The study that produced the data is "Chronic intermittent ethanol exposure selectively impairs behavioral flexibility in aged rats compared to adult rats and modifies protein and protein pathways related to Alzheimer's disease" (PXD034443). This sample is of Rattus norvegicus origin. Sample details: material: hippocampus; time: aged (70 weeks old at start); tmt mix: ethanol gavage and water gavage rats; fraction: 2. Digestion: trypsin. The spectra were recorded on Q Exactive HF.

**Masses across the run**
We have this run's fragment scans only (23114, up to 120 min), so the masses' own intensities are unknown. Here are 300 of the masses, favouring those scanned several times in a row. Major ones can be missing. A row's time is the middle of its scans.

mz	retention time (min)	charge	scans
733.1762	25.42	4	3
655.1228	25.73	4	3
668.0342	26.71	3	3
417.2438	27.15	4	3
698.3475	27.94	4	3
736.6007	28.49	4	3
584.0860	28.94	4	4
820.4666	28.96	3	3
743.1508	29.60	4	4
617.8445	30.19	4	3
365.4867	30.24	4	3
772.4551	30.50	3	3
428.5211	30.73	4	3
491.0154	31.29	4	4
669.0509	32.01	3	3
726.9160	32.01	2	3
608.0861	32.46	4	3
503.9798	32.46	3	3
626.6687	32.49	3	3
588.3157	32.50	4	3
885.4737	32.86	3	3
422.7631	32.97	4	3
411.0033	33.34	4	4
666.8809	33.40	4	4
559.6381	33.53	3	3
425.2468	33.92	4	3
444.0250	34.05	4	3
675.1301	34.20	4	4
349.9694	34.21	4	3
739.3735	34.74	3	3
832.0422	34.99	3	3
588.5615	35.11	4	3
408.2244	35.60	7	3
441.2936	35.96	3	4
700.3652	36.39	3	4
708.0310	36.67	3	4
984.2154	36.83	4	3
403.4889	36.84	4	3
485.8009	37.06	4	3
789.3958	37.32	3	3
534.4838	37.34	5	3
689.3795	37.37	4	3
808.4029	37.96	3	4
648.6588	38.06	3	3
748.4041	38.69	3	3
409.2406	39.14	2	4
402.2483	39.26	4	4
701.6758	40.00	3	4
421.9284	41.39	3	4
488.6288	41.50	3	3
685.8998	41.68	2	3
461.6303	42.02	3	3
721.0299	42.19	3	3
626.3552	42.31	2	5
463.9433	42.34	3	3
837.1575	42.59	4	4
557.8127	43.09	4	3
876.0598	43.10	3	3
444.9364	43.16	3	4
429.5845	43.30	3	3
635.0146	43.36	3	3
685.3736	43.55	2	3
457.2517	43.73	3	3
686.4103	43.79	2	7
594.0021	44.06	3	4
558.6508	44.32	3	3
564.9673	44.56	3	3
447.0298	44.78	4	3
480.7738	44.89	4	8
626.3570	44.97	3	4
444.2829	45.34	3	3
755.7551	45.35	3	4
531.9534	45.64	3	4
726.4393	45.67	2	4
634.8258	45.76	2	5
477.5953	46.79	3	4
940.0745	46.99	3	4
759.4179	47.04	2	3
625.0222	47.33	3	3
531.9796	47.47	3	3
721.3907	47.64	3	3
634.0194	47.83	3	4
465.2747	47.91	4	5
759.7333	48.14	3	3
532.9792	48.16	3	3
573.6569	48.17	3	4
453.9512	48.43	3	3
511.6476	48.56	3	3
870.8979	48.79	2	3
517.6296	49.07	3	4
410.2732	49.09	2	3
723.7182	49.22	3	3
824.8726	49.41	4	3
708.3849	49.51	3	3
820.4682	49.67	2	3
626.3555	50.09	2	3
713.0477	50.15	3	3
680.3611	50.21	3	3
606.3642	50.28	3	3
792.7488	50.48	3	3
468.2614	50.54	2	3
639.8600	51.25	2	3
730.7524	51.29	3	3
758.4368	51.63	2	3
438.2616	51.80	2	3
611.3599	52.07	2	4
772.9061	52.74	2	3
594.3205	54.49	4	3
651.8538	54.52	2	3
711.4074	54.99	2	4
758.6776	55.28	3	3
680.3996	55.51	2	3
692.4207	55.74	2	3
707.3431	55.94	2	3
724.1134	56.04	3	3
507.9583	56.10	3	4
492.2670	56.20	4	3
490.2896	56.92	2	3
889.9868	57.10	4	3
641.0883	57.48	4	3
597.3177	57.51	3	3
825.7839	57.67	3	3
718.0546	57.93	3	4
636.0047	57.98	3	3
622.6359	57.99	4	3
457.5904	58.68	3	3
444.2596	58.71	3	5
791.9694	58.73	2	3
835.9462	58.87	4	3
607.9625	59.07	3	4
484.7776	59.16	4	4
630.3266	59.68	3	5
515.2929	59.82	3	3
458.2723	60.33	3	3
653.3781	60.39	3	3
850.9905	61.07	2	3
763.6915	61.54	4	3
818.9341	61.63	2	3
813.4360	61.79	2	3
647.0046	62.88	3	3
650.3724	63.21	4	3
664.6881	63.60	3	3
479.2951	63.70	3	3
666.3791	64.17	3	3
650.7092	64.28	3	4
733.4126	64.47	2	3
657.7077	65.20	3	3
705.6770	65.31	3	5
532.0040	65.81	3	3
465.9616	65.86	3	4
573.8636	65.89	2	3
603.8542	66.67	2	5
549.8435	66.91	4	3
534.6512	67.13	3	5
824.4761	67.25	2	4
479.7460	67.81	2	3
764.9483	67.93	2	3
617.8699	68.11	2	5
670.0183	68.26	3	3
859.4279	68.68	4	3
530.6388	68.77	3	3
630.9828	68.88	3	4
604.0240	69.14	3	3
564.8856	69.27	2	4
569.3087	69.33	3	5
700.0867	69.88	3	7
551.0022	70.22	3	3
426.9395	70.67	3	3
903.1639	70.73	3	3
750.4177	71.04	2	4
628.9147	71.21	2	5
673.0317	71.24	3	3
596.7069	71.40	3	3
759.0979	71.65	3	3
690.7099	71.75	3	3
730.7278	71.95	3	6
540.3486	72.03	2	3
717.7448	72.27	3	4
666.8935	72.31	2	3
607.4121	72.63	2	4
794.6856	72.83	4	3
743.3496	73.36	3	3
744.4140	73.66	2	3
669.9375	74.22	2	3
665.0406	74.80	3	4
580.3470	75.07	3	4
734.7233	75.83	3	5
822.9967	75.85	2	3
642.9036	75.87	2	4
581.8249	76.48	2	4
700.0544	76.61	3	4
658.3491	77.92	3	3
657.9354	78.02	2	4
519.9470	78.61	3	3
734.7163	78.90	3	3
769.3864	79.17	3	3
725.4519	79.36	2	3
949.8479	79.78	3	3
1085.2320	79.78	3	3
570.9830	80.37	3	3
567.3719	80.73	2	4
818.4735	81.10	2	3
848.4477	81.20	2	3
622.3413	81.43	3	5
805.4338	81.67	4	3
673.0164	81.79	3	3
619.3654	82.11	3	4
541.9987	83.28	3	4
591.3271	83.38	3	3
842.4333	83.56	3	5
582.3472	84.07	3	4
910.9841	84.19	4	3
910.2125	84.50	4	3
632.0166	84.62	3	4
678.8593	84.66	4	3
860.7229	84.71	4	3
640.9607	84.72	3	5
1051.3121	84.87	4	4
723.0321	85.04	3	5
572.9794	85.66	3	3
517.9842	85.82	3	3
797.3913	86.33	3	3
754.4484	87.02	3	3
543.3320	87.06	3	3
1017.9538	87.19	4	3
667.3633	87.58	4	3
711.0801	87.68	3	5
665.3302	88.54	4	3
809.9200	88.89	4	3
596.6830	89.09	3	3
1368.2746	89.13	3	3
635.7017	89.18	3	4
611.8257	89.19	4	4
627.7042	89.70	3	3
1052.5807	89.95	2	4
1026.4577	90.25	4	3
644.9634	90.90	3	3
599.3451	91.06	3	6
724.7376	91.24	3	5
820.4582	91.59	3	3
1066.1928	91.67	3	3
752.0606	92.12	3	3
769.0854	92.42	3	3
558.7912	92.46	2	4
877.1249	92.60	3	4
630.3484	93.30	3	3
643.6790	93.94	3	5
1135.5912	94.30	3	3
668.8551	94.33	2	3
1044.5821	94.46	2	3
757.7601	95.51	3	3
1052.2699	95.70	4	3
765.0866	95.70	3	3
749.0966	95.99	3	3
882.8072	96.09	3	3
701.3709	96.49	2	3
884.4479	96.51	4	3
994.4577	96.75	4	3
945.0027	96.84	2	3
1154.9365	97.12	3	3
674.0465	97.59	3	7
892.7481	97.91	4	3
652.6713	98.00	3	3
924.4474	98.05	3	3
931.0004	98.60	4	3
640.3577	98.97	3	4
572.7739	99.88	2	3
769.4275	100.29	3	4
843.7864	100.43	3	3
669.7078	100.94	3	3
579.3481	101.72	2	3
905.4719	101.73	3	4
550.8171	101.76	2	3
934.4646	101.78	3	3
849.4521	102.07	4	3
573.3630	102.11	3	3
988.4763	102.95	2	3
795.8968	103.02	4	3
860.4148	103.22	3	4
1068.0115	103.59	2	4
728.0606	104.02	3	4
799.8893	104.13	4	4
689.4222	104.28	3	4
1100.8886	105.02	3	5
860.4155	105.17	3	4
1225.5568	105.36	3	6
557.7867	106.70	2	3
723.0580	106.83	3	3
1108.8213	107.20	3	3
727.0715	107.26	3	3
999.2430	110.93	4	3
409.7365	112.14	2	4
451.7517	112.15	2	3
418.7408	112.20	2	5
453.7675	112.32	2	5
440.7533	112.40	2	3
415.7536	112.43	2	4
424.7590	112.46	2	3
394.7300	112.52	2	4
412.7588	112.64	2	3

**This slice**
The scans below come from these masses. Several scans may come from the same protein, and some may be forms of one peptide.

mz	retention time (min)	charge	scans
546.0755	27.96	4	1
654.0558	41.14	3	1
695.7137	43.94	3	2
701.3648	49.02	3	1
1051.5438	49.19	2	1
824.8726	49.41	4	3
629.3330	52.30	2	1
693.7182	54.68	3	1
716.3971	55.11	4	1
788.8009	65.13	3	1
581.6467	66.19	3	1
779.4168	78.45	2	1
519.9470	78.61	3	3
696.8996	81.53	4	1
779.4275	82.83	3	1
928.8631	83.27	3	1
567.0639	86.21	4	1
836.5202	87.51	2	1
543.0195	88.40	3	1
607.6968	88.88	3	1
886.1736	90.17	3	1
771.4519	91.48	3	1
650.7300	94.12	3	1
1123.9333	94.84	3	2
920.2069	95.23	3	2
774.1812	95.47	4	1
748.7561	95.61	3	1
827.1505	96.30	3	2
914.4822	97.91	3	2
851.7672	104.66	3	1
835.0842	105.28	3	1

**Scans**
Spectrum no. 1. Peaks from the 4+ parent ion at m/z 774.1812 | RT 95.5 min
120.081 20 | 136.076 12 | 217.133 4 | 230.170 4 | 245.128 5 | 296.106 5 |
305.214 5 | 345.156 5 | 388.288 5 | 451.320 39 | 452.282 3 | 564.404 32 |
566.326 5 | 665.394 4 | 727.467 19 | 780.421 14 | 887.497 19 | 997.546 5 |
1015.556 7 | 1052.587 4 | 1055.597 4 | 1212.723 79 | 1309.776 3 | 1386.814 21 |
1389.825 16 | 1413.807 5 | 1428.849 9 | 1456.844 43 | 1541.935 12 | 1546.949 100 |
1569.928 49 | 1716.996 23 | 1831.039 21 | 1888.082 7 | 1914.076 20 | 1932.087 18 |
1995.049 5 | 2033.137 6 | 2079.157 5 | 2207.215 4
Ranking: {"(+304.21)-FNVDK(+304.21)PFIFNTFQC(+57.02)YLK(+304.21)": "99%"}
Interpreted peaks:
451.320 → y1 +K(+304.21)
564.404 → y2 +L
727.467 → y3 +Y
887.497 → y4 +C(+57.02)
1015.556 → y5 +Q
452.282 → b1 +(+304.21)-F
566.326 → b2 +N
665.394 → b3 +V
780.421 → b4 +D
1212.723 → b5 +K(+304.21)
1309.776 → b6 +P
1456.844 → b7 +F
1569.928 → b8 +I
1716.996 → b9 +F
1831.039 → b10 +N
1932.087 → b11 +T
2079.157 → b12 +F
2207.215 → b13 +Q
1914.076 → b11-18
1428.849 → a7
1541.935 → a8
217.133 → PF-28 internal
245.128 → PF internal
120.081 → imm(F)
136.076 → imm(Y)
305.214 → tag ion

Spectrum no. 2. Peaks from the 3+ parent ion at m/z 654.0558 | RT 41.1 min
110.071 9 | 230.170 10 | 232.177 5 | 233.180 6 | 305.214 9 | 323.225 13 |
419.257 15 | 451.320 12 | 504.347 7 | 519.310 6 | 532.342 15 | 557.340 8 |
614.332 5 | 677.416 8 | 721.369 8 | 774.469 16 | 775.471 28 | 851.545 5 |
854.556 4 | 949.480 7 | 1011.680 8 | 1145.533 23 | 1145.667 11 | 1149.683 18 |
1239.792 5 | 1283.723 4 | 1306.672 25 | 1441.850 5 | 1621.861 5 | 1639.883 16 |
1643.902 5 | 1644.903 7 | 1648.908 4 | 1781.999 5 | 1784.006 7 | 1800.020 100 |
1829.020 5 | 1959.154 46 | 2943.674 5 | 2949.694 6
Ranking: {"(+304.21)-VDSDIDK(+304.21)QK(+304.21)": "90%"}
Interpreted peaks:
451.320 → y1 +K(+304.21)
1011.680 → y3 +K(+304.21)Q
1239.792 → y5 +ID
1441.850 → y7 +SD
519.310 → b2 +(+304.21)-VD
721.369 → b4 +SD
949.480 → b6 +ID
305.214 → tag ion

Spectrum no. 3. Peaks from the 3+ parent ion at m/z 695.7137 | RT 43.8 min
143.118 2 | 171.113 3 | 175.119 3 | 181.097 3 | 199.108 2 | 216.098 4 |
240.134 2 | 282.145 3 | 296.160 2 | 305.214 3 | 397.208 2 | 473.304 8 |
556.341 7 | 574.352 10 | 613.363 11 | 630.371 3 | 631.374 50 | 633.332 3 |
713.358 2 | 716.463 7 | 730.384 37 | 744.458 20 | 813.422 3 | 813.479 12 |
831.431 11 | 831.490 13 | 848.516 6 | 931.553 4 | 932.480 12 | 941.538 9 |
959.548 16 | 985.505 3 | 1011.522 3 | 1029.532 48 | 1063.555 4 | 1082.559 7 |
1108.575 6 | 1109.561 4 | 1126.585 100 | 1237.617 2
Ranking: {"(+304.21)-PATGISQPPTTPTGQATR": "99%"}
Interpreted peaks:
175.119 → y1 +R
633.332 → y6
730.384 → y7 +P
831.431 → y8 +T
932.480 → y9 +T
1029.532 → y10 +P
1126.585 → y11 +P
473.304 → b2 +(+304.21)-PA
574.352 → b3 +T
631.374 → b4 +G
744.458 → b5 +I
831.490 → b6 +S
959.548 → b7 +Q
713.358 → y7-17
813.422 → y8-18
1011.522 → y10-18
1108.575 → y11-18
1109.561 → y11-17
1237.617 → y12-17
556.341 → b3-18
613.363 → b4-18
813.479 → b6-18
941.538 → b7-18
716.463 → a5
931.553 → a7
143.118 → GI-28 internal
171.113 → GI internal
181.097 → PT-18 internal
199.108 → PT internal
216.098 → SQ internal
296.160 → PPT internal
397.208 → PPTT internal
305.214 → tag ion

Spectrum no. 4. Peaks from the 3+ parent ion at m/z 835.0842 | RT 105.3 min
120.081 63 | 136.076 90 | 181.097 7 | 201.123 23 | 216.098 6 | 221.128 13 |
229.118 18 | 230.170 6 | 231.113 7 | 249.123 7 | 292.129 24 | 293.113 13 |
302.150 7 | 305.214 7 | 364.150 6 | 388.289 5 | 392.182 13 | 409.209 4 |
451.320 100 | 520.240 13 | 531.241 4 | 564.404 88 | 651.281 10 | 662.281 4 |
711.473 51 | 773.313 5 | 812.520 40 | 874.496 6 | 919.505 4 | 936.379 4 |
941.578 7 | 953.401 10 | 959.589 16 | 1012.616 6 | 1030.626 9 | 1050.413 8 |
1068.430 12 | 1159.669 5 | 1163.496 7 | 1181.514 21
Ranking: {"DLYQMSDSQLYEAFTFLK(+304.21)": "99%"}
Interpreted peaks:
451.320 → y1 +K(+304.21)
564.404 → y2 +L
711.473 → y3 +F
812.520 → y4 +T
959.589 → y5 +F
1030.626 → y6 +A
1159.669 → y7 +E
229.118 → b2 +DL
392.182 → b3 +Y
520.240 → b4 +Q
651.281 → b5 +M
1068.430 → b9
1181.514 → b10 +L
941.578 → y5-18
1012.616 → y6-18
1050.413 → b9-18
1163.496 → b10-18
201.123 → a2
216.098 → SQ internal
221.128 → FT-28 internal
231.113 → FT-18 internal
249.123 → FT internal
292.129 → YQ internal
293.113 → YE internal
364.150 → YEA internal
120.081 → imm(F)
136.076 → imm(Y)
305.214 → tag ion

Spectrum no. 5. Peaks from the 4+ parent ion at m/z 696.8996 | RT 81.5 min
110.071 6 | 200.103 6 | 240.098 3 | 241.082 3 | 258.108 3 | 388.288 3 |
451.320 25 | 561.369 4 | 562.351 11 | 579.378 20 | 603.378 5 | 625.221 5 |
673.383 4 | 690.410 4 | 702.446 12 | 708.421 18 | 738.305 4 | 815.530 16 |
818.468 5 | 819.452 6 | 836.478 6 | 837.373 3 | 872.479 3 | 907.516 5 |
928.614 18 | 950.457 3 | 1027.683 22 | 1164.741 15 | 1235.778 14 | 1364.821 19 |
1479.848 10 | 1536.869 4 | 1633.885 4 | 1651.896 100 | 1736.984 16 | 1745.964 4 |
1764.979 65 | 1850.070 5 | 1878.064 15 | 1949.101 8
Ranking: {"(+304.21)-GLGAVILVHAEN(+0.98)GDLIAQEQK(+304.21)": "98%"}
Interpreted peaks:
451.320 → y1 +K(+304.21)
579.378 → y2 +Q
708.421 → y3 +E
836.478 → y4 +Q
907.516 → y5 +A
603.378 → b4
702.446 → b5 +V
815.530 → b6 +I
928.614 → b7 +L
1027.683 → b8 +V
1164.741 → b9 +H
1235.778 → b10 +A
1364.821 → b11 +E
1479.848 → b12 +N(+0.98)
1536.869 → b13 +G
1651.896 → b14 +D
1764.979 → b15 +L
1878.064 → b16 +I
1949.101 → b17 +A
561.369 → y2-18
562.351 → y2-17
690.410 → y3-18
818.468 → y4-18
819.452 → y4-17
1633.885 → b14-18
1736.984 → a15
1850.070 → a16
200.103 → AQ internal
240.098 → QE-18 internal
258.108 → QE internal
110.071 → imm(H)

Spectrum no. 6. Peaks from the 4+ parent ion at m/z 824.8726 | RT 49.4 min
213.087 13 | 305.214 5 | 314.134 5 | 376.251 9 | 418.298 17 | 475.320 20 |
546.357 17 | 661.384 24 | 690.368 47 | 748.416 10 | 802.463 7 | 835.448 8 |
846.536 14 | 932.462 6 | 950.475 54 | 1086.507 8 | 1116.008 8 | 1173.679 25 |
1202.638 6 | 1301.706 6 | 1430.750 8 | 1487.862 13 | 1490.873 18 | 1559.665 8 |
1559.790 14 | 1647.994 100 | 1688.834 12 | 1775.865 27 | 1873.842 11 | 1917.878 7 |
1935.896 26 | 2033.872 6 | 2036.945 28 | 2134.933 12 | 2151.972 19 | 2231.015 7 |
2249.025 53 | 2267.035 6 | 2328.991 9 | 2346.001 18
Ranking: {"(+304.21)-LQDSSDPDTC(+57.02)SEEEVSSRLS(+79.97)PPHSPR": "70%", "(+304.21)-LQDSSDPDTC(+57.02)SEEEVS(+79.97)SRLSPPHSPR": "15%", "(+304.21)-LQDSSDPDTC(+57.02)SEEEVSS(+79.97)RLSPPHSPR": "10%"}
These differ only in where the modification sits.
Interpreted peaks, assuming the first:
690.368 → y6
1873.842 → y16
2033.872 → y17 +C(+57.02)
2134.933 → y18 +T
418.298 → b1 +(+304.21)-L
546.357 → b2 +Q
661.384 → b3 +D
748.416 → b4 +S
835.448 → b5 +S
950.475 → b6 +D
1202.638 → y11-98
1301.706 → y12-98
1430.750 → y13-98
1559.790 → y14-98
1688.834 → y15-98
1775.865 → y16-98
1935.896 → y17-98
2036.945 → y18-98
2151.972 → y19-98
2249.025 → y20-98
2328.991 → y20-18
932.462 → b6-18
213.087 → DP internal
314.134 → PDT internal
305.214 → tag ion

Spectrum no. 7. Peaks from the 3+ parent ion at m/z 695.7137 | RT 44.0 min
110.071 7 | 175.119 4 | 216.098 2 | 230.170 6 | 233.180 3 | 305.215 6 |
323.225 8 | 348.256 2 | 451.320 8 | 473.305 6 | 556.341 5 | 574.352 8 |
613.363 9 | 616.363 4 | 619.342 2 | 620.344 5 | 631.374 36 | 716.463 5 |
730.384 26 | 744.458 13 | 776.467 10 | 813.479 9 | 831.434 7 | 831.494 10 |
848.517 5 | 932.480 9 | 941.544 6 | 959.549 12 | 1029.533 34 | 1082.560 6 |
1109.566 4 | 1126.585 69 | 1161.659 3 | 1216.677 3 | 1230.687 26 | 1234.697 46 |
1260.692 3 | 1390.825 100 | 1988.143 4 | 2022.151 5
Same precursor as scan 3 and at about the same time. The peaks in common include that scan's b6, b7, y1, y7, y8, y9, y10 and y11.
Ranking: {"(+304.21)-PATGISQPPTTPTGQATR": "99%"}
Interpreted peaks:
175.119 → y1 +R
730.384 → y7
831.434 → y8 +T
932.480 → y9 +T
1029.533 → y10 +P
1126.585 → y11 +P
473.305 → b2 +(+304.21)-PA
574.352 → b3 +T
631.374 → b4 +G
744.458 → b5 +I
831.494 → b6 +S
959.549 → b7 +Q
1109.566 → y11-17
556.341 → b3-18
613.363 → b4-18
813.479 → b6-18
941.544 → b7-18
716.463 → a5
216.098 → SQ internal
305.215 → tag ion

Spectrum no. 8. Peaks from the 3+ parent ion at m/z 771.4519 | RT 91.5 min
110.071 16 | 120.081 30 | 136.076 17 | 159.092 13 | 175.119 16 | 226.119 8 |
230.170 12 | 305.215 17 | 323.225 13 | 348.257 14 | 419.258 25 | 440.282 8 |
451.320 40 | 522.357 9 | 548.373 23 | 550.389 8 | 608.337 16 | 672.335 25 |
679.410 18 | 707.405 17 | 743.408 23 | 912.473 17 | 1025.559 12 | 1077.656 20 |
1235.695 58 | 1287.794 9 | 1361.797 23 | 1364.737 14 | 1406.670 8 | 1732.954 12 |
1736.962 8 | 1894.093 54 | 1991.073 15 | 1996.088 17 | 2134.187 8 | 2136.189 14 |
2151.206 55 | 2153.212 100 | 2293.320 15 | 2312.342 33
Ranking: {"(+304.21)-NPK(+304.21)EPLISGWLFFR": "90%"}
Interpreted peaks:
175.119 → y1 +R
912.473 → y7
1025.559 → y8 +I
1235.695 → y10 +PL
1364.737 → y11 +E
1894.093 → y13 +PK(+304.21)
419.258 → b1 +(+304.21)-N
1077.656 → b4 +PK(+304.21)E
1287.794 → b6 +PL
2312.342 → precursor
120.081 → imm(F)
159.092 → imm(W)
305.215 → tag ion

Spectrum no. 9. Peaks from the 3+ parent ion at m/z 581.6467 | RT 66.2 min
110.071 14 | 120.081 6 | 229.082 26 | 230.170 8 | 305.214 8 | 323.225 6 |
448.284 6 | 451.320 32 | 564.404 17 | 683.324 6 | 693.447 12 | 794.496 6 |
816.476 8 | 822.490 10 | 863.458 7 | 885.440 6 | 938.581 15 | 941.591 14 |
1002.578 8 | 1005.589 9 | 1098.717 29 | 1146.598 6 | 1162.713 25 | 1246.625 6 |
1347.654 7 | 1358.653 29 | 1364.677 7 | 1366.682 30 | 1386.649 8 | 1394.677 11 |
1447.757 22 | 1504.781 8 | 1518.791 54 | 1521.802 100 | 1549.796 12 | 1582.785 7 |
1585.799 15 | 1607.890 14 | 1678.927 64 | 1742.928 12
Ranking: {"(+304.21)-M(+15.99)NVFDTELK(+304.21) and a sodium ion in place of a proton (+21.982 Da), position not fixed by the fragments": "40%"}
Interpreted peaks:
451.320 → y1 +K(+304.21)
564.404 → y2 +L
693.447 → y3 +E
794.496 → y4 +T
885.440 → b5-64
1742.928 → precursor
120.081 → imm(F)
305.214 → tag ion

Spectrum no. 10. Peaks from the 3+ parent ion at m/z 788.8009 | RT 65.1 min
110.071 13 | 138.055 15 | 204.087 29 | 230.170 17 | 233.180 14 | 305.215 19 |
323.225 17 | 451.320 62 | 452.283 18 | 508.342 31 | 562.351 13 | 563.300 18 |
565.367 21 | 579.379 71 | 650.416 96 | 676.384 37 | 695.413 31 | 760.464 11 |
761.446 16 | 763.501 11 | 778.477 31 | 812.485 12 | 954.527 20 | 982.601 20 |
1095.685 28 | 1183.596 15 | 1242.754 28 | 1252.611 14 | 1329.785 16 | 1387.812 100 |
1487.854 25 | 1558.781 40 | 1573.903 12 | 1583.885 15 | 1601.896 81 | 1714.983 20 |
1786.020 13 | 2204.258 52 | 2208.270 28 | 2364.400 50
Ranking: {"(+304.21)-K(+304.21)NMLFSGTNIAAGK(+304.21)": "99%"}
Interpreted peaks:
451.320 → y1 +K(+304.21)
508.342 → y2 +G
579.379 → y3 +A
650.416 → y4 +A
763.501 → y5 +I
982.601 → b3 +(+304.21)-K(+304.21)NM
1095.685 → b4 +L
1242.754 → b5 +F
1329.785 → b6 +S
1487.854 → b8 +GT
1601.896 → b9 +N
1714.983 → b10 +I
1786.020 → b11 +A
562.351 → y3-17
1583.885 → b9-18
1573.903 → a9
2364.400 → precursor
305.215 → tag ion

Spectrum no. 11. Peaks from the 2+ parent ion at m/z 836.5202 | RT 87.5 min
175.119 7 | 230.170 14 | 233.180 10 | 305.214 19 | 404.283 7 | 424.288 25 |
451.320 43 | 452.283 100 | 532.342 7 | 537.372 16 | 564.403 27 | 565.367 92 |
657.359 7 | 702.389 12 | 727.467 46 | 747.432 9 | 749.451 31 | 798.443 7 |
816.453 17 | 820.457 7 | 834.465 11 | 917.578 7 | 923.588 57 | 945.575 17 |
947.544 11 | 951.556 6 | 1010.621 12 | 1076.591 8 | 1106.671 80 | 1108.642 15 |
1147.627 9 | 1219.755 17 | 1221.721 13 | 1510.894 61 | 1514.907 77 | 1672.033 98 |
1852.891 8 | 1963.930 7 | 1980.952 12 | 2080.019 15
Ranking: {"(+304.21)-FLPSPVYLK(+304.21)": "99%"}
Interpreted peaks:
451.320 → y1 +K(+304.21)
564.403 → y2 +L
727.467 → y3 +Y
923.588 → y5 +PV
1010.621 → y6 +S
452.283 → b1 +(+304.21)-F
565.367 → b2 +L
749.451 → b4 +PS
945.575 → b6 +PV
1108.642 → b7 +Y
1221.721 → b8 +L
424.288 → a1
537.372 → a2
917.578 → a6
1672.033 → precursor
657.359 → PSPVYL internal
305.214 → tag ion

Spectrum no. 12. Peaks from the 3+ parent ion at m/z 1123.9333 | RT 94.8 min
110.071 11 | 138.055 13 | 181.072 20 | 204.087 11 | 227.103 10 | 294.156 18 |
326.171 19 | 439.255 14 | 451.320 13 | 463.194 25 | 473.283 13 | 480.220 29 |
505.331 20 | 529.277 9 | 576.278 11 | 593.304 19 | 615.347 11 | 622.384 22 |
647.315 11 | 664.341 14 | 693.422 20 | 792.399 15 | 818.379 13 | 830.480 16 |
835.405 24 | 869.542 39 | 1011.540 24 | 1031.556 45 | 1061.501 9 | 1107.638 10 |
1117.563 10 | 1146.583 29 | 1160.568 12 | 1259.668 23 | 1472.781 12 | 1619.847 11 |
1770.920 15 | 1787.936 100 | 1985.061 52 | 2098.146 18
Ranking: unidentified

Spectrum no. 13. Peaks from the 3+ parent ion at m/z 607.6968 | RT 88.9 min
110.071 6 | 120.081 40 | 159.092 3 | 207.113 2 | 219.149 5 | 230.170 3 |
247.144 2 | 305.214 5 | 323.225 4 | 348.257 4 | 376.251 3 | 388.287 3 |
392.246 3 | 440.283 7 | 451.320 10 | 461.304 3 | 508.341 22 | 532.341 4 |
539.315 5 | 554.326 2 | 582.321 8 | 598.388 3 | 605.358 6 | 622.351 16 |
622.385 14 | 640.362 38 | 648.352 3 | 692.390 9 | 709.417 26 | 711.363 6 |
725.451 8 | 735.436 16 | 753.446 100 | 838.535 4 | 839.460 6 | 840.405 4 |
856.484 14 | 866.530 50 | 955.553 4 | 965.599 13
Ranking: {"(+304.21)-SFTLIVFSNGK(+304.21)": "99%"}
Interpreted peaks:
451.320 → y1 +K(+304.21)
508.341 → y2 +G
622.385 → y3 +N
709.417 → y4 +S
856.484 → y5 +F
955.553 → y6 +V
392.246 → b1 +(+304.21)-S
539.315 → b2 +F
640.362 → b3 +T
753.446 → b4 +L
866.530 → b5 +I
965.599 → b6 +V
605.358 → y3-17
692.390 → y4-17
839.460 → y5-17
622.351 → b3-18
735.436 → b4-18
725.451 → a4
838.535 → a5
219.149 → VF-28 internal
247.144 → VF internal
120.081 → imm(F)
305.214 → tag ion

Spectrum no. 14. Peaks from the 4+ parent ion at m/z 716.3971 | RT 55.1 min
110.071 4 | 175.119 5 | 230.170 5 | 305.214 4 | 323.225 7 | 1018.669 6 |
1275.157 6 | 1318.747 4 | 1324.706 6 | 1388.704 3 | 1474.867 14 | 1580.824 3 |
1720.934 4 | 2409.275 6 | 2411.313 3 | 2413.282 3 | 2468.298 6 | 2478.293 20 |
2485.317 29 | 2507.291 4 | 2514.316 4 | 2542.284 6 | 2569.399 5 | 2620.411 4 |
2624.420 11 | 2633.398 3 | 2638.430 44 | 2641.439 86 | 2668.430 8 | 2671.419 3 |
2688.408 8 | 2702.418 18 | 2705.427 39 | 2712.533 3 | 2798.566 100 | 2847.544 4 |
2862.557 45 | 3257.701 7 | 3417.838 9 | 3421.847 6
Ranking: {"(+304.21)-M(+15.99)K(+304.21)EEMDGAQAELNALK(+304.21)R": "85%"}
Interpreted peaks:
175.119 → y1 +R
1018.669 → y6
1474.867 → y11
1720.934 → y13 +MD
2411.313 → y16 +K(+304.21)EE
1388.704 → b6
1324.706 → b6-64
1580.824 → b9-64
2671.419 → b16-17
2862.557 → precursor
305.214 → tag ion

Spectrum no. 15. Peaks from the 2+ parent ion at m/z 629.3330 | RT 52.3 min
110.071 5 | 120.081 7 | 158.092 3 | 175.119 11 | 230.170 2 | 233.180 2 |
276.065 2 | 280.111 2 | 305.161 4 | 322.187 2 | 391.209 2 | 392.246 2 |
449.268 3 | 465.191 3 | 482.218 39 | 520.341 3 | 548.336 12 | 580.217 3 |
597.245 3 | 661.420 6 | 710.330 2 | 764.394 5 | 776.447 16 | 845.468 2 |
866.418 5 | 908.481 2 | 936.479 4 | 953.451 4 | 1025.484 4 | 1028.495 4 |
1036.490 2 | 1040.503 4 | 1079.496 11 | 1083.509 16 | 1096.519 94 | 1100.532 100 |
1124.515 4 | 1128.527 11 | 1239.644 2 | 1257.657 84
Ranking: {"(+304.21)-SGVIDC(+57.02)FR": "99%"}
Interpreted peaks:
175.119 → y1 +R
322.187 → y2 +F
482.218 → y3 +C(+57.02)
597.245 → y4 +D
710.330 → y5 +I
866.418 → y7 +GV
392.246 → b1 +(+304.21)-S
449.268 → b2 +G
548.336 → b3 +V
661.420 → b4 +I
776.447 → b5 +D
936.479 → b6 +C(+57.02)
158.092 → y1-17
305.161 → y2-17
465.191 → y3-17
580.217 → y4-17
520.341 → a3
908.481 → a6
1257.657 → precursor
120.081 → imm(F)

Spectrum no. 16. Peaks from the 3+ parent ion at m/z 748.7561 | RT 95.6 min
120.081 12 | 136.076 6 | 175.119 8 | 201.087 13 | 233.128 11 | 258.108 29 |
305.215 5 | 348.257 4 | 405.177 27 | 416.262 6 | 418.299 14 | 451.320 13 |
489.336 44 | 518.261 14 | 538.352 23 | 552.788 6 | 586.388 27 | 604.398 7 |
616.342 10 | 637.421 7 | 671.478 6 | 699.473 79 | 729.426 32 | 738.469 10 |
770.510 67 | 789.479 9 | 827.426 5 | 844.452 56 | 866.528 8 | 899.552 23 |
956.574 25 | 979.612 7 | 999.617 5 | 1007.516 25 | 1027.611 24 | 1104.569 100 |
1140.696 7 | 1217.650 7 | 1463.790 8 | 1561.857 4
Ranking: {"(+304.21)-IAPLAEGALPYN(+0.98)LAELQR": "99%"}
Interpreted peaks:
175.119 → y1 +R
416.262 → y3 +LQ
616.342 → y5 +AE
729.426 → y6 +L
844.452 → y7 +N(+0.98)
1007.516 → y8 +Y
1104.569 → y9 +P
552.788 → y9^2
1217.650 → y10 +L
418.299 → b1 +(+304.21)-I
489.336 → b2 +A
586.388 → b3 +P
699.473 → b4 +L
770.510 → b5 +A
899.552 → b6 +E
956.574 → b7 +G
1027.611 → b8 +A
1140.696 → b9 +L
827.426 → y7-17
671.478 → a4
999.617 → a8
201.087 → AE internal
258.108 → AEG internal
136.076 → imm(Y)
305.215 → tag ion

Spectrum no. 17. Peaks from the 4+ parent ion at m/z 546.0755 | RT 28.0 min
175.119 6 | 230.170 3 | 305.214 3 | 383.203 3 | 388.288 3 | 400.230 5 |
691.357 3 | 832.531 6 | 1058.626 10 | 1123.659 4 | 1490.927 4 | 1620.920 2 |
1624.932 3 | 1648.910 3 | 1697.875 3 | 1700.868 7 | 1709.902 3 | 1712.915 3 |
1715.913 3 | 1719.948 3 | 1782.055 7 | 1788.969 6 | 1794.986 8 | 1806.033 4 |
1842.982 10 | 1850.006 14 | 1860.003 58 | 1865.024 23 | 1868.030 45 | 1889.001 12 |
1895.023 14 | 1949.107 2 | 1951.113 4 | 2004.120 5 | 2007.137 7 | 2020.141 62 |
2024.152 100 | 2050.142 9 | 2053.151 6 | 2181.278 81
Ranking: {"(+304.21)-AGEEK(+304.21)PEK(+304.21)PQR": "90%"}
Interpreted peaks:
175.119 → y1 +R
400.230 → y3 +PQ
832.531 → y4 +K(+304.21)
1058.626 → y6 +PE
1490.927 → y7 +K(+304.21)
1806.033 → y10 +GEE
691.357 → b4
1123.659 → b5 +K(+304.21)
1782.055 → b8 +PEK(+304.21)
383.203 → y3-17
2181.278 → precursor
305.214 → tag ion

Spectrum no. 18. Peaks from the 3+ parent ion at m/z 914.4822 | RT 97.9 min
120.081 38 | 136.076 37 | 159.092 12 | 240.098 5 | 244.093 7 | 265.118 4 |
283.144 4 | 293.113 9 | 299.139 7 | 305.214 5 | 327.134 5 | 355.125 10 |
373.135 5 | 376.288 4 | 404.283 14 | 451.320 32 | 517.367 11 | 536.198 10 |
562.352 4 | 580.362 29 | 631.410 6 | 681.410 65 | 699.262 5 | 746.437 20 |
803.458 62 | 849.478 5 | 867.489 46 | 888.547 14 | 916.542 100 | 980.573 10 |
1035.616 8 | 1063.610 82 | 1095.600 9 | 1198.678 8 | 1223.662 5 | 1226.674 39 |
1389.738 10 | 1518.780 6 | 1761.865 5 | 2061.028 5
Ranking: {"(+304.21)-VINDGLFYYEQDLWTEK(+304.21)": "99%"}
Interpreted peaks:
451.320 → y1 +K(+304.21)
580.362 → y2 +E
681.410 → y3 +T
867.489 → y4 +W
980.573 → y5 +L
1095.600 → y6 +D
1223.662 → y7 +Q
404.283 → b1 +(+304.21)-V
517.367 → b2 +I
631.410 → b3 +N
746.437 → b4 +D
803.458 → b5 +G
916.542 → b6 +L
1063.610 → b7 +F
1226.674 → b8 +Y
1389.738 → b9 +Y
1518.780 → b10 +E
1761.865 → b12 +QD
2061.028 → b14 +LW
562.352 → y2-18
849.478 → y4-18
376.288 → a1
888.547 → a6
1035.616 → a7
1198.678 → a8
244.093 → QD internal
265.118 → YE-28 internal
293.113 → YE internal
299.139 → YY-28 internal
327.134 → YY internal
355.125 → EQD-18 internal
373.135 → EQD internal
536.198 → YEQD internal
120.081 → imm(F)
136.076 → imm(Y)
159.092 → imm(W)
305.214 → tag ion

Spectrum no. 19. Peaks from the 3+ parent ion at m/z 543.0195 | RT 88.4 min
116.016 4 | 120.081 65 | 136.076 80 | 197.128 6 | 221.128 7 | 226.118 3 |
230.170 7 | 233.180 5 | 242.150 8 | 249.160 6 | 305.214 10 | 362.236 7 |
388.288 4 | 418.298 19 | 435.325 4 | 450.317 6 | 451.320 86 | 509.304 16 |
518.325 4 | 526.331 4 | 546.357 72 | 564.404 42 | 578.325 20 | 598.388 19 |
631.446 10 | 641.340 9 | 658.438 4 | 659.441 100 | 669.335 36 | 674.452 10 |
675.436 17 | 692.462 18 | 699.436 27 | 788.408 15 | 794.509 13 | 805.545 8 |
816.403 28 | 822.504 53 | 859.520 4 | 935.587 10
Ranking: {"(+304.21)-LQLYLQLK(+304.21)": "99%"}
Interpreted peaks:
451.320 → y1 +K(+304.21)
564.404 → y2 +L
692.462 → y3 +Q
805.545 → y4 +L
418.298 → b1 +(+304.21)-L
546.357 → b2 +Q
659.441 → b3 +L
822.504 → b4 +Y
935.587 → b5 +L
674.452 → y3-18
675.436 → y3-17
631.446 → a3
794.509 → a4
242.150 → QL internal
136.076 → imm(Y)
305.214 → tag ion

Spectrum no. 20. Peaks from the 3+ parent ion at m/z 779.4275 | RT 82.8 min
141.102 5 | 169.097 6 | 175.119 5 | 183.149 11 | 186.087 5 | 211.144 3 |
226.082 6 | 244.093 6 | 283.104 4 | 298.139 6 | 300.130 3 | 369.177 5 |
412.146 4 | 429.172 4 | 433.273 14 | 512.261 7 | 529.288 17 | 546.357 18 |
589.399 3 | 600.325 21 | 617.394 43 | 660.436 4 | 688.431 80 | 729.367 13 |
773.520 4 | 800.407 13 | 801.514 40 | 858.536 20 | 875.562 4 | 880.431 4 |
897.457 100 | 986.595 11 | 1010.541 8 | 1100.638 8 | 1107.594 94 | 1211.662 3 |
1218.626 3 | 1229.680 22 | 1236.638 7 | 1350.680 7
Ranking: {"(+304.21)-QLAALGQNEPLPAEAPWAR": "99%"}
Interpreted peaks:
175.119 → y1 +R
529.288 → y4 +PWA
600.325 → y5 +A
729.367 → y6 +E
800.407 → y7 +A
897.457 → y8 +P
1010.541 → y9 +L
1107.594 → y10 +P
1236.638 → y11 +E
1350.680 → y12 +N
433.273 → b1 +(+304.21)-Q
546.357 → b2 +L
617.394 → b3 +A
688.431 → b4 +A
801.514 → b5 +L
858.536 → b6 +G
986.595 → b7 +Q
1100.638 → b8 +N
1229.680 → b9 +E
512.261 → y4-17
880.431 → y8-17
1218.626 → y11-18
1211.662 → b9-18
589.399 → a3
660.436 → a4
773.520 → a5
141.102 → PA-28 internal
169.097 → PA internal
183.149 → PL-28 internal
186.087 → GQ internal
211.144 → PL internal
226.082 → NE-18 internal
244.093 → NE internal
298.139 → PAE internal
300.130 → GQN internal
369.177 → PAEA internal
429.172 → GQNE internal

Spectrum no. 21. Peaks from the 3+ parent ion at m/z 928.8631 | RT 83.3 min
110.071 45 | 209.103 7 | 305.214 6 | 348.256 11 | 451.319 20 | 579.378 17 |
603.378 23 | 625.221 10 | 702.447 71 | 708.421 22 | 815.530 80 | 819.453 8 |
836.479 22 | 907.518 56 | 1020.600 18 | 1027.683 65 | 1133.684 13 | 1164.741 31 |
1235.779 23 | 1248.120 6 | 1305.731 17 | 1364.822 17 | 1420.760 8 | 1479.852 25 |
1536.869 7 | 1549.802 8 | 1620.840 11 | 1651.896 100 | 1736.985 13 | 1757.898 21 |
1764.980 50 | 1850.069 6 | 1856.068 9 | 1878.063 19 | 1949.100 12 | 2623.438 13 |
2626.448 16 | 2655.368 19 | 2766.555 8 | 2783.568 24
The same neutral mass as scan 5, at another charge, but 2 min later. Recurring here: scan 5's b15, b16, b17, y1, y2, y3, y4 and y5.
Ranking: {"(+304.21)-GLGAVILVHAEN(+0.98)GDLIAQEQK(+304.21)": "99%"}
Interpreted peaks:
451.319 → y1 +K(+304.21)
579.378 → y2 +Q
708.421 → y3 +E
836.479 → y4 +Q
907.518 → y5 +A
1020.600 → y6 +I
1133.684 → y7 +L
1305.731 → y9 +GD
1420.760 → y10 +N(+0.98)
1549.802 → y11 +E
1620.840 → y12 +A
1757.898 → y13 +H
603.378 → b4
702.447 → b5 +V
815.530 → b6 +I
1027.683 → b8 +LV
1164.741 → b9 +H
1235.779 → b10 +A
1364.822 → b11 +E
1479.852 → b12 +N(+0.98)
1536.869 → b13 +G
1651.896 → b14 +D
1764.980 → b15 +L
1878.063 → b16 +I
1949.100 → b17 +A
819.453 → y4-17
1736.985 → a15
1850.069 → a16
209.103 → HA internal
110.071 → imm(H)
305.214 → tag ion

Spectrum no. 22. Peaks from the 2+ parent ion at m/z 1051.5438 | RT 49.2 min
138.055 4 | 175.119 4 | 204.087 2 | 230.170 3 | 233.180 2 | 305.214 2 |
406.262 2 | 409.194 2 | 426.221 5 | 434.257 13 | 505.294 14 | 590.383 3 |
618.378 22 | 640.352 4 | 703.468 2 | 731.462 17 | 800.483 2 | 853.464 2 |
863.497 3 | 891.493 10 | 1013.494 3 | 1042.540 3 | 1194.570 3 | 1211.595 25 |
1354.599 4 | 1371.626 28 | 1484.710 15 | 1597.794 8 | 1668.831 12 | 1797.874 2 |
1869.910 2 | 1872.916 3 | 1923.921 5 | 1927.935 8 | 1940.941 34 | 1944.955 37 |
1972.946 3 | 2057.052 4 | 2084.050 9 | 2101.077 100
Ranking: {"(+304.21)-EALIC(+57.02)PTC(+57.02)NVTIHNR": "99%"}
Interpreted peaks:
175.119 → y1 +R
426.221 → y3 +HN
640.352 → y5 +TI
853.464 → y7 +NV
1013.494 → y8 +C(+57.02)
1211.595 → y10 +PT
1371.626 → y11 +C(+57.02)
1484.710 → y12 +I
1597.794 → y13 +L
1668.831 → y14 +A
434.257 → b1 +(+304.21)-E
505.294 → b2 +A
618.378 → b3 +L
731.462 → b4 +I
891.493 → b5 +C(+57.02)
409.194 → y3-17
1194.570 → y10-17
1354.599 → y11-17
406.262 → a1
590.383 → a3
703.468 → a4
863.497 → a5
1042.540 → precursor-18^2
305.214 → tag ion

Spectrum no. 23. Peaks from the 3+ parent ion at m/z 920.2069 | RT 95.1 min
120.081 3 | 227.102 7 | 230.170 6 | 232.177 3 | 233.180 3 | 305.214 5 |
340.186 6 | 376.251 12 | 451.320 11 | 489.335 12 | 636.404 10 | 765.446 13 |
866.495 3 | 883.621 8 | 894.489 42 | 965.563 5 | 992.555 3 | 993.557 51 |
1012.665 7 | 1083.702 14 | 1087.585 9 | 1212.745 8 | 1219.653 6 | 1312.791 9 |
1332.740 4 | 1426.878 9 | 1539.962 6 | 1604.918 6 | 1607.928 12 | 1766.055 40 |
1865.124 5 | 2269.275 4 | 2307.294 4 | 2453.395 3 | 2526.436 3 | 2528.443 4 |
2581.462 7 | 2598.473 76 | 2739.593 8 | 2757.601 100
Ranking: {"(+304.21)-ALFEEVPELLTEAEK(+304.21)K(+304.21)": "99%"}
Interpreted peaks:
451.320 → y1 +K(+304.21)
883.621 → y2 +K(+304.21)
1012.665 → y3 +E
1083.702 → y4 +A
1212.745 → y5 +E
1426.878 → y7 +LT
1539.962 → y8 +L
1766.055 → y10 +PE
1865.124 → y11 +V
376.251 → b1 +(+304.21)-A
489.335 → b2 +L
636.404 → b3 +F
765.446 → b4 +E
894.489 → b5 +E
993.557 → b6 +V
1219.653 → b8 +PE
1332.740 → b9 +L
866.495 → a5
965.563 → a6
227.102 → PE internal
340.186 → PEL internal
120.081 → imm(F)
305.214 → tag ion

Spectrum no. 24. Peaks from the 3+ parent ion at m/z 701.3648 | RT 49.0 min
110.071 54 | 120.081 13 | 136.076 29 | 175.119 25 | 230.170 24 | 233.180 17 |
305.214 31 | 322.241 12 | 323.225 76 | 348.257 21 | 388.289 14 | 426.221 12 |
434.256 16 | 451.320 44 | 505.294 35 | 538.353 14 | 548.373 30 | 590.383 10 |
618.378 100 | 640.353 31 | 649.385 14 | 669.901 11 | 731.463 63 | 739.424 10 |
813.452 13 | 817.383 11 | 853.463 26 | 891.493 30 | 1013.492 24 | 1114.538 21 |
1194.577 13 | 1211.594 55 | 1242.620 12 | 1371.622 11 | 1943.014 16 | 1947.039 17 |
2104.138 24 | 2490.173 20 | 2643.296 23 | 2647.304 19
Same neutral mass as scan 22, in a different charge state and at about the same time. The peaks in common include that scan's b5, y1, y3, y5, y7, y8, y10 and y11.
Ranking: {"(+304.21)-EALIC(+57.02)PTC(+57.02)NVTIHNR": "99%"}
Interpreted peaks:
175.119 → y1 +R
426.221 → y3 +HN
640.353 → y5 +TI
739.424 → y6 +V
853.463 → y7 +N
1013.492 → y8 +C(+57.02)
1114.538 → y9 +T
1211.594 → y10 +P
1371.622 → y11 +C(+57.02)
434.256 → b1 +(+304.21)-E
505.294 → b2 +A
618.378 → b3 +L
731.463 → b4 +I
891.493 → b5 +C(+57.02)
1194.577 → y10-17
590.383 → a3
110.071 → imm(H)
305.214 → tag ion

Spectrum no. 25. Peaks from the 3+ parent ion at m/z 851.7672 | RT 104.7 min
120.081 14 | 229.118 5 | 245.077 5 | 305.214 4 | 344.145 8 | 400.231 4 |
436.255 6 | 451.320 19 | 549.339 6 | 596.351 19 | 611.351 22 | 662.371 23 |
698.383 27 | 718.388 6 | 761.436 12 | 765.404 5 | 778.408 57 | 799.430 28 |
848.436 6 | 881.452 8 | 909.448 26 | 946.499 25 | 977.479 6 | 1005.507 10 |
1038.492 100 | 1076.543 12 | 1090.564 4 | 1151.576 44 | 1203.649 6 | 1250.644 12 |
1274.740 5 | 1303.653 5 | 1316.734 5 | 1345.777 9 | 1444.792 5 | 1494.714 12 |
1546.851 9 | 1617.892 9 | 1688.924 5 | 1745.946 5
Ranking: {"(+304.21)-MLNDMELVEDIFTSC(+57.02)K(+304.21)": "99%"}
Interpreted peaks:
451.320 → y1 +K(+304.21)
611.351 → y2 +C(+57.02)
698.383 → y3 +S
799.430 → y4 +T
946.499 → y5 +F
1303.653 → y8 +EDI
436.255 → b1 +(+304.21)-M
549.339 → b2 +L
778.408 → b4 +ND
909.448 → b5 +M
1038.492 → b6 +E
1151.576 → b7 +L
1250.644 → b8 +V
1494.714 → b10 +ED
881.452 → a5
229.118 → VE internal
245.077 → ED internal
344.145 → VED internal
120.081 → imm(F)
305.214 → tag ion

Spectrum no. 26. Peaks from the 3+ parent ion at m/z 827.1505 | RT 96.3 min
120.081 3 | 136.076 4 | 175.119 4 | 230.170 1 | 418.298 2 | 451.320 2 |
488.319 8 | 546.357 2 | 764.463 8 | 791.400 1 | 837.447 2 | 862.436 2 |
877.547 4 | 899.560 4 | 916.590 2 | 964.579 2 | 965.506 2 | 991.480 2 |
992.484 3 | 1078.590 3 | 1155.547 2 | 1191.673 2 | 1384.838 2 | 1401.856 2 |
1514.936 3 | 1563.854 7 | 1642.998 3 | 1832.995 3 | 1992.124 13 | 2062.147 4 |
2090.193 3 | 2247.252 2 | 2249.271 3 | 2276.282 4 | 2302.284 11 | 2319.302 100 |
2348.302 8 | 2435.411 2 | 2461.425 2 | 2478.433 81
Ranking: {"(+304.21)-LTALGRPQFLLQFSDVLTR": "90%"}
Interpreted peaks:
175.119 → y1 +R
488.319 → y4 +VLT
837.447 → y7 +FSD
965.506 → y8 +Q
1078.590 → y9 +L
1191.673 → y10 +L
1563.854 → y13 +PQF
2062.147 → y18
418.298 → b1 +(+304.21)-L
916.590 → b6
1401.856 → b10
1514.936 → b11 +L
1642.998 → b12 +Q
1992.124 → b15 +FSD
899.560 → b6-17
1384.838 → b10-17
120.081 → imm(F)

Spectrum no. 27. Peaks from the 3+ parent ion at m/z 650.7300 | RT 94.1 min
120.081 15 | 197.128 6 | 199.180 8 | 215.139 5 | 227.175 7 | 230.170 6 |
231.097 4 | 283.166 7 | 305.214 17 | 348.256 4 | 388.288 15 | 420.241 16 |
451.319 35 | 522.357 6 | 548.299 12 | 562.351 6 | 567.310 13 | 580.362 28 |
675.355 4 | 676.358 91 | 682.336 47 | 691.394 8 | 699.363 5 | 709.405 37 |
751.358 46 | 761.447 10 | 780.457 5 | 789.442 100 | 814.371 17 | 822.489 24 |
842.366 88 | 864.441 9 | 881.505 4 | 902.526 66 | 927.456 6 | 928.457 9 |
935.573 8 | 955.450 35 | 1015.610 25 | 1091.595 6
Ranking: {"(+304.21)-DQQILLLLEEK(+304.21)": "99%"}
Interpreted peaks:
451.319 → y1 +K(+304.21)
580.362 → y2 +E
709.405 → y3 +E
822.489 → y4 +L
935.573 → y5 +L
420.241 → b1 +(+304.21)-D
548.299 → b2 +Q
676.358 → b3 +Q
789.442 → b4 +I
902.526 → b5 +L
1015.610 → b6 +L
562.351 → y2-18
691.394 → y3-18
761.447 → a4
199.180 → IL-28 internal
227.175 → IL internal
305.214 → tag ion

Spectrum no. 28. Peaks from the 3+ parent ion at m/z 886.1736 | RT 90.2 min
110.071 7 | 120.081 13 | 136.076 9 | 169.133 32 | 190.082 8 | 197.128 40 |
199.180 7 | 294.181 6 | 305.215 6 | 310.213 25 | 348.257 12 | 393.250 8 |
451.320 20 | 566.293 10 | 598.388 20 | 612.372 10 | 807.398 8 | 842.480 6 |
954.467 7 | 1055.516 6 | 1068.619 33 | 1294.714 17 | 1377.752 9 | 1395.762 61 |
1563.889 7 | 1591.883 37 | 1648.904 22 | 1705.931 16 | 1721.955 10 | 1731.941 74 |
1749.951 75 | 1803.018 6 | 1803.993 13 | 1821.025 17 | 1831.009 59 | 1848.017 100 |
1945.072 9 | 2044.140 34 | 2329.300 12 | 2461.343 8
Ranking: {"(+304.21)-DSEK(+304.21)PETPVGTVPVPVLIGN": "90%"}
Interpreted peaks:
190.082 → y2 +GN
612.372 → y6
1068.619 → b4
1294.714 → b6 +PE
1395.762 → b7 +T
1591.883 → b9 +PV
1648.904 → b10 +G
1749.951 → b11 +T
1377.752 → b7-18
1731.941 → b11-18
1831.009 → b12-18
1563.889 → a9
1721.955 → a11
169.133 → PV-28 internal
197.128 → PV internal
294.181 → PVP internal
310.213 → PVL internal
393.250 → VPVP internal
305.215 → tag ion

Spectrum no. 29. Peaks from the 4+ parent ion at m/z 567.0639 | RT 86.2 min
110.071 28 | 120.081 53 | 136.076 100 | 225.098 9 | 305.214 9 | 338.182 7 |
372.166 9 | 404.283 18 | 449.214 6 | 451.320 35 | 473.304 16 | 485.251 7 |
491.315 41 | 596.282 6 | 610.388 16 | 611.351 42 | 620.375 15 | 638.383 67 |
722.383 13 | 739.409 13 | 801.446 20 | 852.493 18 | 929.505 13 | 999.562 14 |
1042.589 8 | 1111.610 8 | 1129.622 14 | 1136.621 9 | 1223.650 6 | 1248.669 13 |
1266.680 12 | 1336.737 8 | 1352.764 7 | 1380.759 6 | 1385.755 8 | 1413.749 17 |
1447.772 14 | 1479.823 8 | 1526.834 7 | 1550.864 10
Ranking: {"(+304.21)-VSFYQLSHFLQC(+57.02)K(+304.21)": "99%"}
Interpreted peaks:
451.320 → y1 +K(+304.21)
611.351 → y2 +C(+57.02)
739.409 → y3 +Q
852.493 → y4 +L
999.562 → y5 +F
1136.621 → y6 +H
1223.650 → y7 +S
1336.737 → y8 +L
404.283 → b1 +(+304.21)-V
491.315 → b2 +S
638.383 → b3 +F
801.446 → b4 +Y
929.505 → b5 +Q
1042.589 → b6 +L
1129.622 → b7 +S
1266.680 → b8 +H
1413.749 → b9 +F
1526.834 → b10 +L
722.383 → y3-17
1447.772 → y9-17
473.304 → b2-18
620.375 → b3-18
1111.610 → b7-18
1248.669 → b8-18
610.388 → a3
1385.755 → a9
225.098 → SH internal
338.182 → LSH internal
372.166 → SHF internal
485.251 → LSHF internal
110.071 → imm(H)
120.081 → imm(F)
136.076 → imm(Y)
305.214 → tag ion

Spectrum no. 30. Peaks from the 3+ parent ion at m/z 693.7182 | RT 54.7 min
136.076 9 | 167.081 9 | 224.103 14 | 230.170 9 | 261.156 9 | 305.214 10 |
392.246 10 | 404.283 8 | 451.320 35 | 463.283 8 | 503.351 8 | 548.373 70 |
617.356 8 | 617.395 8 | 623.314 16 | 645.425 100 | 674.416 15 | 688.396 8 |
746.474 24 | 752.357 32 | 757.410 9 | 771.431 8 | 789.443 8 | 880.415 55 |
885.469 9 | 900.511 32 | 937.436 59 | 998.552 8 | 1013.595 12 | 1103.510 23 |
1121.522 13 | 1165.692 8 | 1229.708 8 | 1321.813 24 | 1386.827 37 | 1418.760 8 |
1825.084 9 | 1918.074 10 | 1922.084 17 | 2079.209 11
Ranking: {"(+304.21)-GTC(+57.02)EQGPSIVTPPK(+304.21)": "99%"}
Interpreted peaks:
451.320 → y1 +K(+304.21)
548.373 → y2 +P
645.425 → y3 +P
746.474 → y4 +T
463.283 → b2 +(+304.21)-GT
623.314 → b3 +C(+57.02)
752.357 → b4 +E
880.415 → b5 +Q
937.436 → b6 +G
1121.522 → b8 +PS
1103.510 → b8-18
305.214 → tag ion

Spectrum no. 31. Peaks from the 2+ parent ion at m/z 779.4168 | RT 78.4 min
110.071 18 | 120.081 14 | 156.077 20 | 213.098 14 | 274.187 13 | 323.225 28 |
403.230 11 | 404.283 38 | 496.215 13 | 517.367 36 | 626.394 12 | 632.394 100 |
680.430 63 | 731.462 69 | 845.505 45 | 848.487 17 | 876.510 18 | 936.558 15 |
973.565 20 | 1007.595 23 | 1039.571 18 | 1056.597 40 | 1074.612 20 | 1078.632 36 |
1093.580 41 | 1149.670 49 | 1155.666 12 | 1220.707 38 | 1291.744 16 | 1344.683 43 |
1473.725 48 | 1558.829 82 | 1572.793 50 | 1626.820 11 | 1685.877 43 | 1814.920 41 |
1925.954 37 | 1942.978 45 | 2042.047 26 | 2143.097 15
Ranking: {"(+304.21)-ILEMGITGPEGH": "70%"}
Interpreted peaks:
156.077 → y1 +H
213.098 → y2 +G
496.215 → y5 +GPE
848.487 → b5
110.071 → imm(H)

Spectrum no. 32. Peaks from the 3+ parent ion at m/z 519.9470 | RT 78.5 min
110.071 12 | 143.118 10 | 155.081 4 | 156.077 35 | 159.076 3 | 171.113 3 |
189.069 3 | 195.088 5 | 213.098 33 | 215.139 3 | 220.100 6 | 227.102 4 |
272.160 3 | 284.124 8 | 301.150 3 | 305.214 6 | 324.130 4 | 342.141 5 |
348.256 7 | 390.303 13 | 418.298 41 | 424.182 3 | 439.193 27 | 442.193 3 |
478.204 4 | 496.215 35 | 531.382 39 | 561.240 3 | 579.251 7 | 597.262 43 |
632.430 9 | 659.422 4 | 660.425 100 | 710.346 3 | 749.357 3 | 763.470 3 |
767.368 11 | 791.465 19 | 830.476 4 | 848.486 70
Ranking: {"(+304.21)-ILEMGITGPEGH": "99%"}
Interpreted peaks:
156.077 → y1 +H
213.098 → y2 +G
342.141 → y3 +E
439.193 → y4 +P
220.100 → y4^2
496.215 → y5 +G
597.262 → y6 +T
710.346 → y7 +I
767.368 → y8 +G
418.298 → b1 +(+304.21)-I
531.382 → b2 +L
660.425 → b3 +E
791.465 → b4 +M
848.486 → b5 +G
195.088 → y2-18
324.130 → y3-18
478.204 → y5-18
579.251 → y6-18
749.357 → y8-18
830.476 → b5-18
390.303 → a1
632.430 → a3
763.470 → a4
143.118 → GI-28 internal
155.081 → GP internal
159.076 → TG internal
171.113 → GI internal
189.069 → MG internal
215.139 → IT internal
227.102 → PE internal
272.160 → GIT internal
284.124 → GPE internal
110.071 → imm(H)
305.214 → tag ion

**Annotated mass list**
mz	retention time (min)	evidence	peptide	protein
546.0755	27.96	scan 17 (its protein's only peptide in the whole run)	(+304.21)-AGEEK(+304.21)PEK(+304.21)PQR	Pcnp (rests on one peptide)
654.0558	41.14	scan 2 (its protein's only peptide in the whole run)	(+304.21)-VDSDIDK(+304.21)QK(+304.21)	Ptprn2 (rests on one peptide)
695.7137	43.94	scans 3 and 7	(+304.21)-PATGISQPPTTPTGQATR	Larp1
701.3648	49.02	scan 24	(+304.21)-EALIC(+57.02)PTC(+57.02)NVTIHNR	Arhgef2
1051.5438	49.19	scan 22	(+304.21)-EALIC(+57.02)PTC(+57.02)NVTIHNR	Arhgef2
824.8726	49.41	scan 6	(+304.21)-LQDSSDPDTC(+57.02)SEEEVSSRLS(+79.97)PPHSPR (site uncertain)	Arhgef2
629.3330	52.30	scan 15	(+304.21)-SGVIDC(+57.02)FR	Slc25a12
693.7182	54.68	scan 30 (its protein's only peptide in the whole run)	(+304.21)-GTC(+57.02)EQGPSIVTPPK(+304.21)	Igfbp7 (rests on one peptide)
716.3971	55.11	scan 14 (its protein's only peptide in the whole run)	(+304.21)-M(+15.99)K(+304.21)EEMDGAQAELNALK(+304.21)R	Tsg101 (rests on one peptide)
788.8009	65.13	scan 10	(+304.21)-K(+304.21)NMLFSGTNIAAGK(+304.21)	Atp2a2 (or a close relative)
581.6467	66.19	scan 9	(+304.21)-M(+15.99)NVFDTELK(+304.21) with a sodium ion in place of a proton (+21.982 Da); the site is not settled (only a guess)	Atp2a2, if the peptide is right
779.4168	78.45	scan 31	(+304.21)-ILEMGITGPEGH (uncertain)	Crmp1, if the peptide is right
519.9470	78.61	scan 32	(+304.21)-ILEMGITGPEGH	Crmp1
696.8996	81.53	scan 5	(+304.21)-GLGAVILVHAEN(+0.98)GDLIAQEQK(+304.21)	Crmp1
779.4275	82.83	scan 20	(+304.21)-QLAALGQNEPLPAEAPWAR	Arhgef2
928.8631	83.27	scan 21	(+304.21)-GLGAVILVHAEN(+0.98)GDLIAQEQK(+304.21)	Crmp1
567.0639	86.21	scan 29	(+304.21)-VSFYQLSHFLQC(+57.02)K(+304.21)	Atp2a2
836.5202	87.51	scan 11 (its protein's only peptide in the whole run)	(+304.21)-FLPSPVYLK(+304.21)	Gstm6 (rests on one peptide)
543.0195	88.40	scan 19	(+304.21)-LQLYLQLK(+304.21)	Cpt1c
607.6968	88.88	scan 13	(+304.21)-SFTLIVFSNGK(+304.21)	Cpt1c
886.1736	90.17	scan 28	(+304.21)-DSEK(+304.21)PETPVGTVPVPVLIGN	Mon2
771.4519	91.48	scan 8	(+304.21)-NPK(+304.21)EPLISGWLFFR	Atp2a2
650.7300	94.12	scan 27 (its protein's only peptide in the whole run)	(+304.21)-DQQILLLLEEK(+304.21)	Akap13 (rests on one peptide)
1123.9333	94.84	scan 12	unlabelled	-
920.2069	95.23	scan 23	(+304.21)-ALFEEVPELLTEAEK(+304.21)K(+304.21)	Atic
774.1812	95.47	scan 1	(+304.21)-FNVDK(+304.21)PFIFNTFQC(+57.02)YLK(+304.21)	Prodh
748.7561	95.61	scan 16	(+304.21)-IAPLAEGALPYN(+0.98)LAELQR	Slc25a12
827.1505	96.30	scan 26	(+304.21)-LTALGRPQFLLQFSDVLTR	Prodh
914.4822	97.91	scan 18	(+304.21)-VINDGLFYYEQDLWTEK(+304.21)	Larp1
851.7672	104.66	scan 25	(+304.21)-MLNDMELVEDIFTSC(+57.02)K(+304.21)	Psmd2
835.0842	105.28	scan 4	DLYQMSDSQLYEAFTFLK(+304.21)	Crmp1

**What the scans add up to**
- Scans 1 and 26: 2 peptides of Proline dehydrogenase (Prodh, F1MAR6). These scans cover residues 261-279 and 427-443 of its 626 residues.
- Scans 3, 7 and 18: 2 peptides of La ribonucleoprotein 1, translational regulator (Larp1, A0A8I6GJC3). These scans cover residues 787-803 and 1170-1187 of its 1204 residues.
- Scans 4, 5, 21 and 32: 3 peptides of Dihydropyrimidinase-related protein 1 (Crmp1, Q62950). These scans cover residues 172-210 and 212-223 of its 572 residues. Scan 31 may belong here too.
- Scans 6, 20, 22 and 24: 3 peptides of Rho guanine nucleotide exchange factor 2 (Arhgef2, Q5FVC2). These scans cover residues 64-78, 858-876 and 936-961 of its 985 residues.
- Scans 8, 10 and 29: 3 peptides of Sarcoplasmic/endoplasmic reticulum calcium ATPase 2 (Atp2a2, P11507). These scans cover residues 205-218, 822-835 and 864-876 of its 1043 residues. 1 of the peptides could also come from a close relative. Scan 9 may belong here too.
- Scans 13 and 19: 2 peptides of Palmitoyl thioesterase CPT1C (Cpt1c, F1LN46). These scans cover residues 217-224 and 452-462 of its 801 residues.
- Scans 15 and 16: 2 peptides of Electrogenic aspartate/glutamate antiporter SLC25A12, mitochondrial (Slc25a12, F1LX07). These scans cover residues 291-308 and 557-564 of its 676 residues.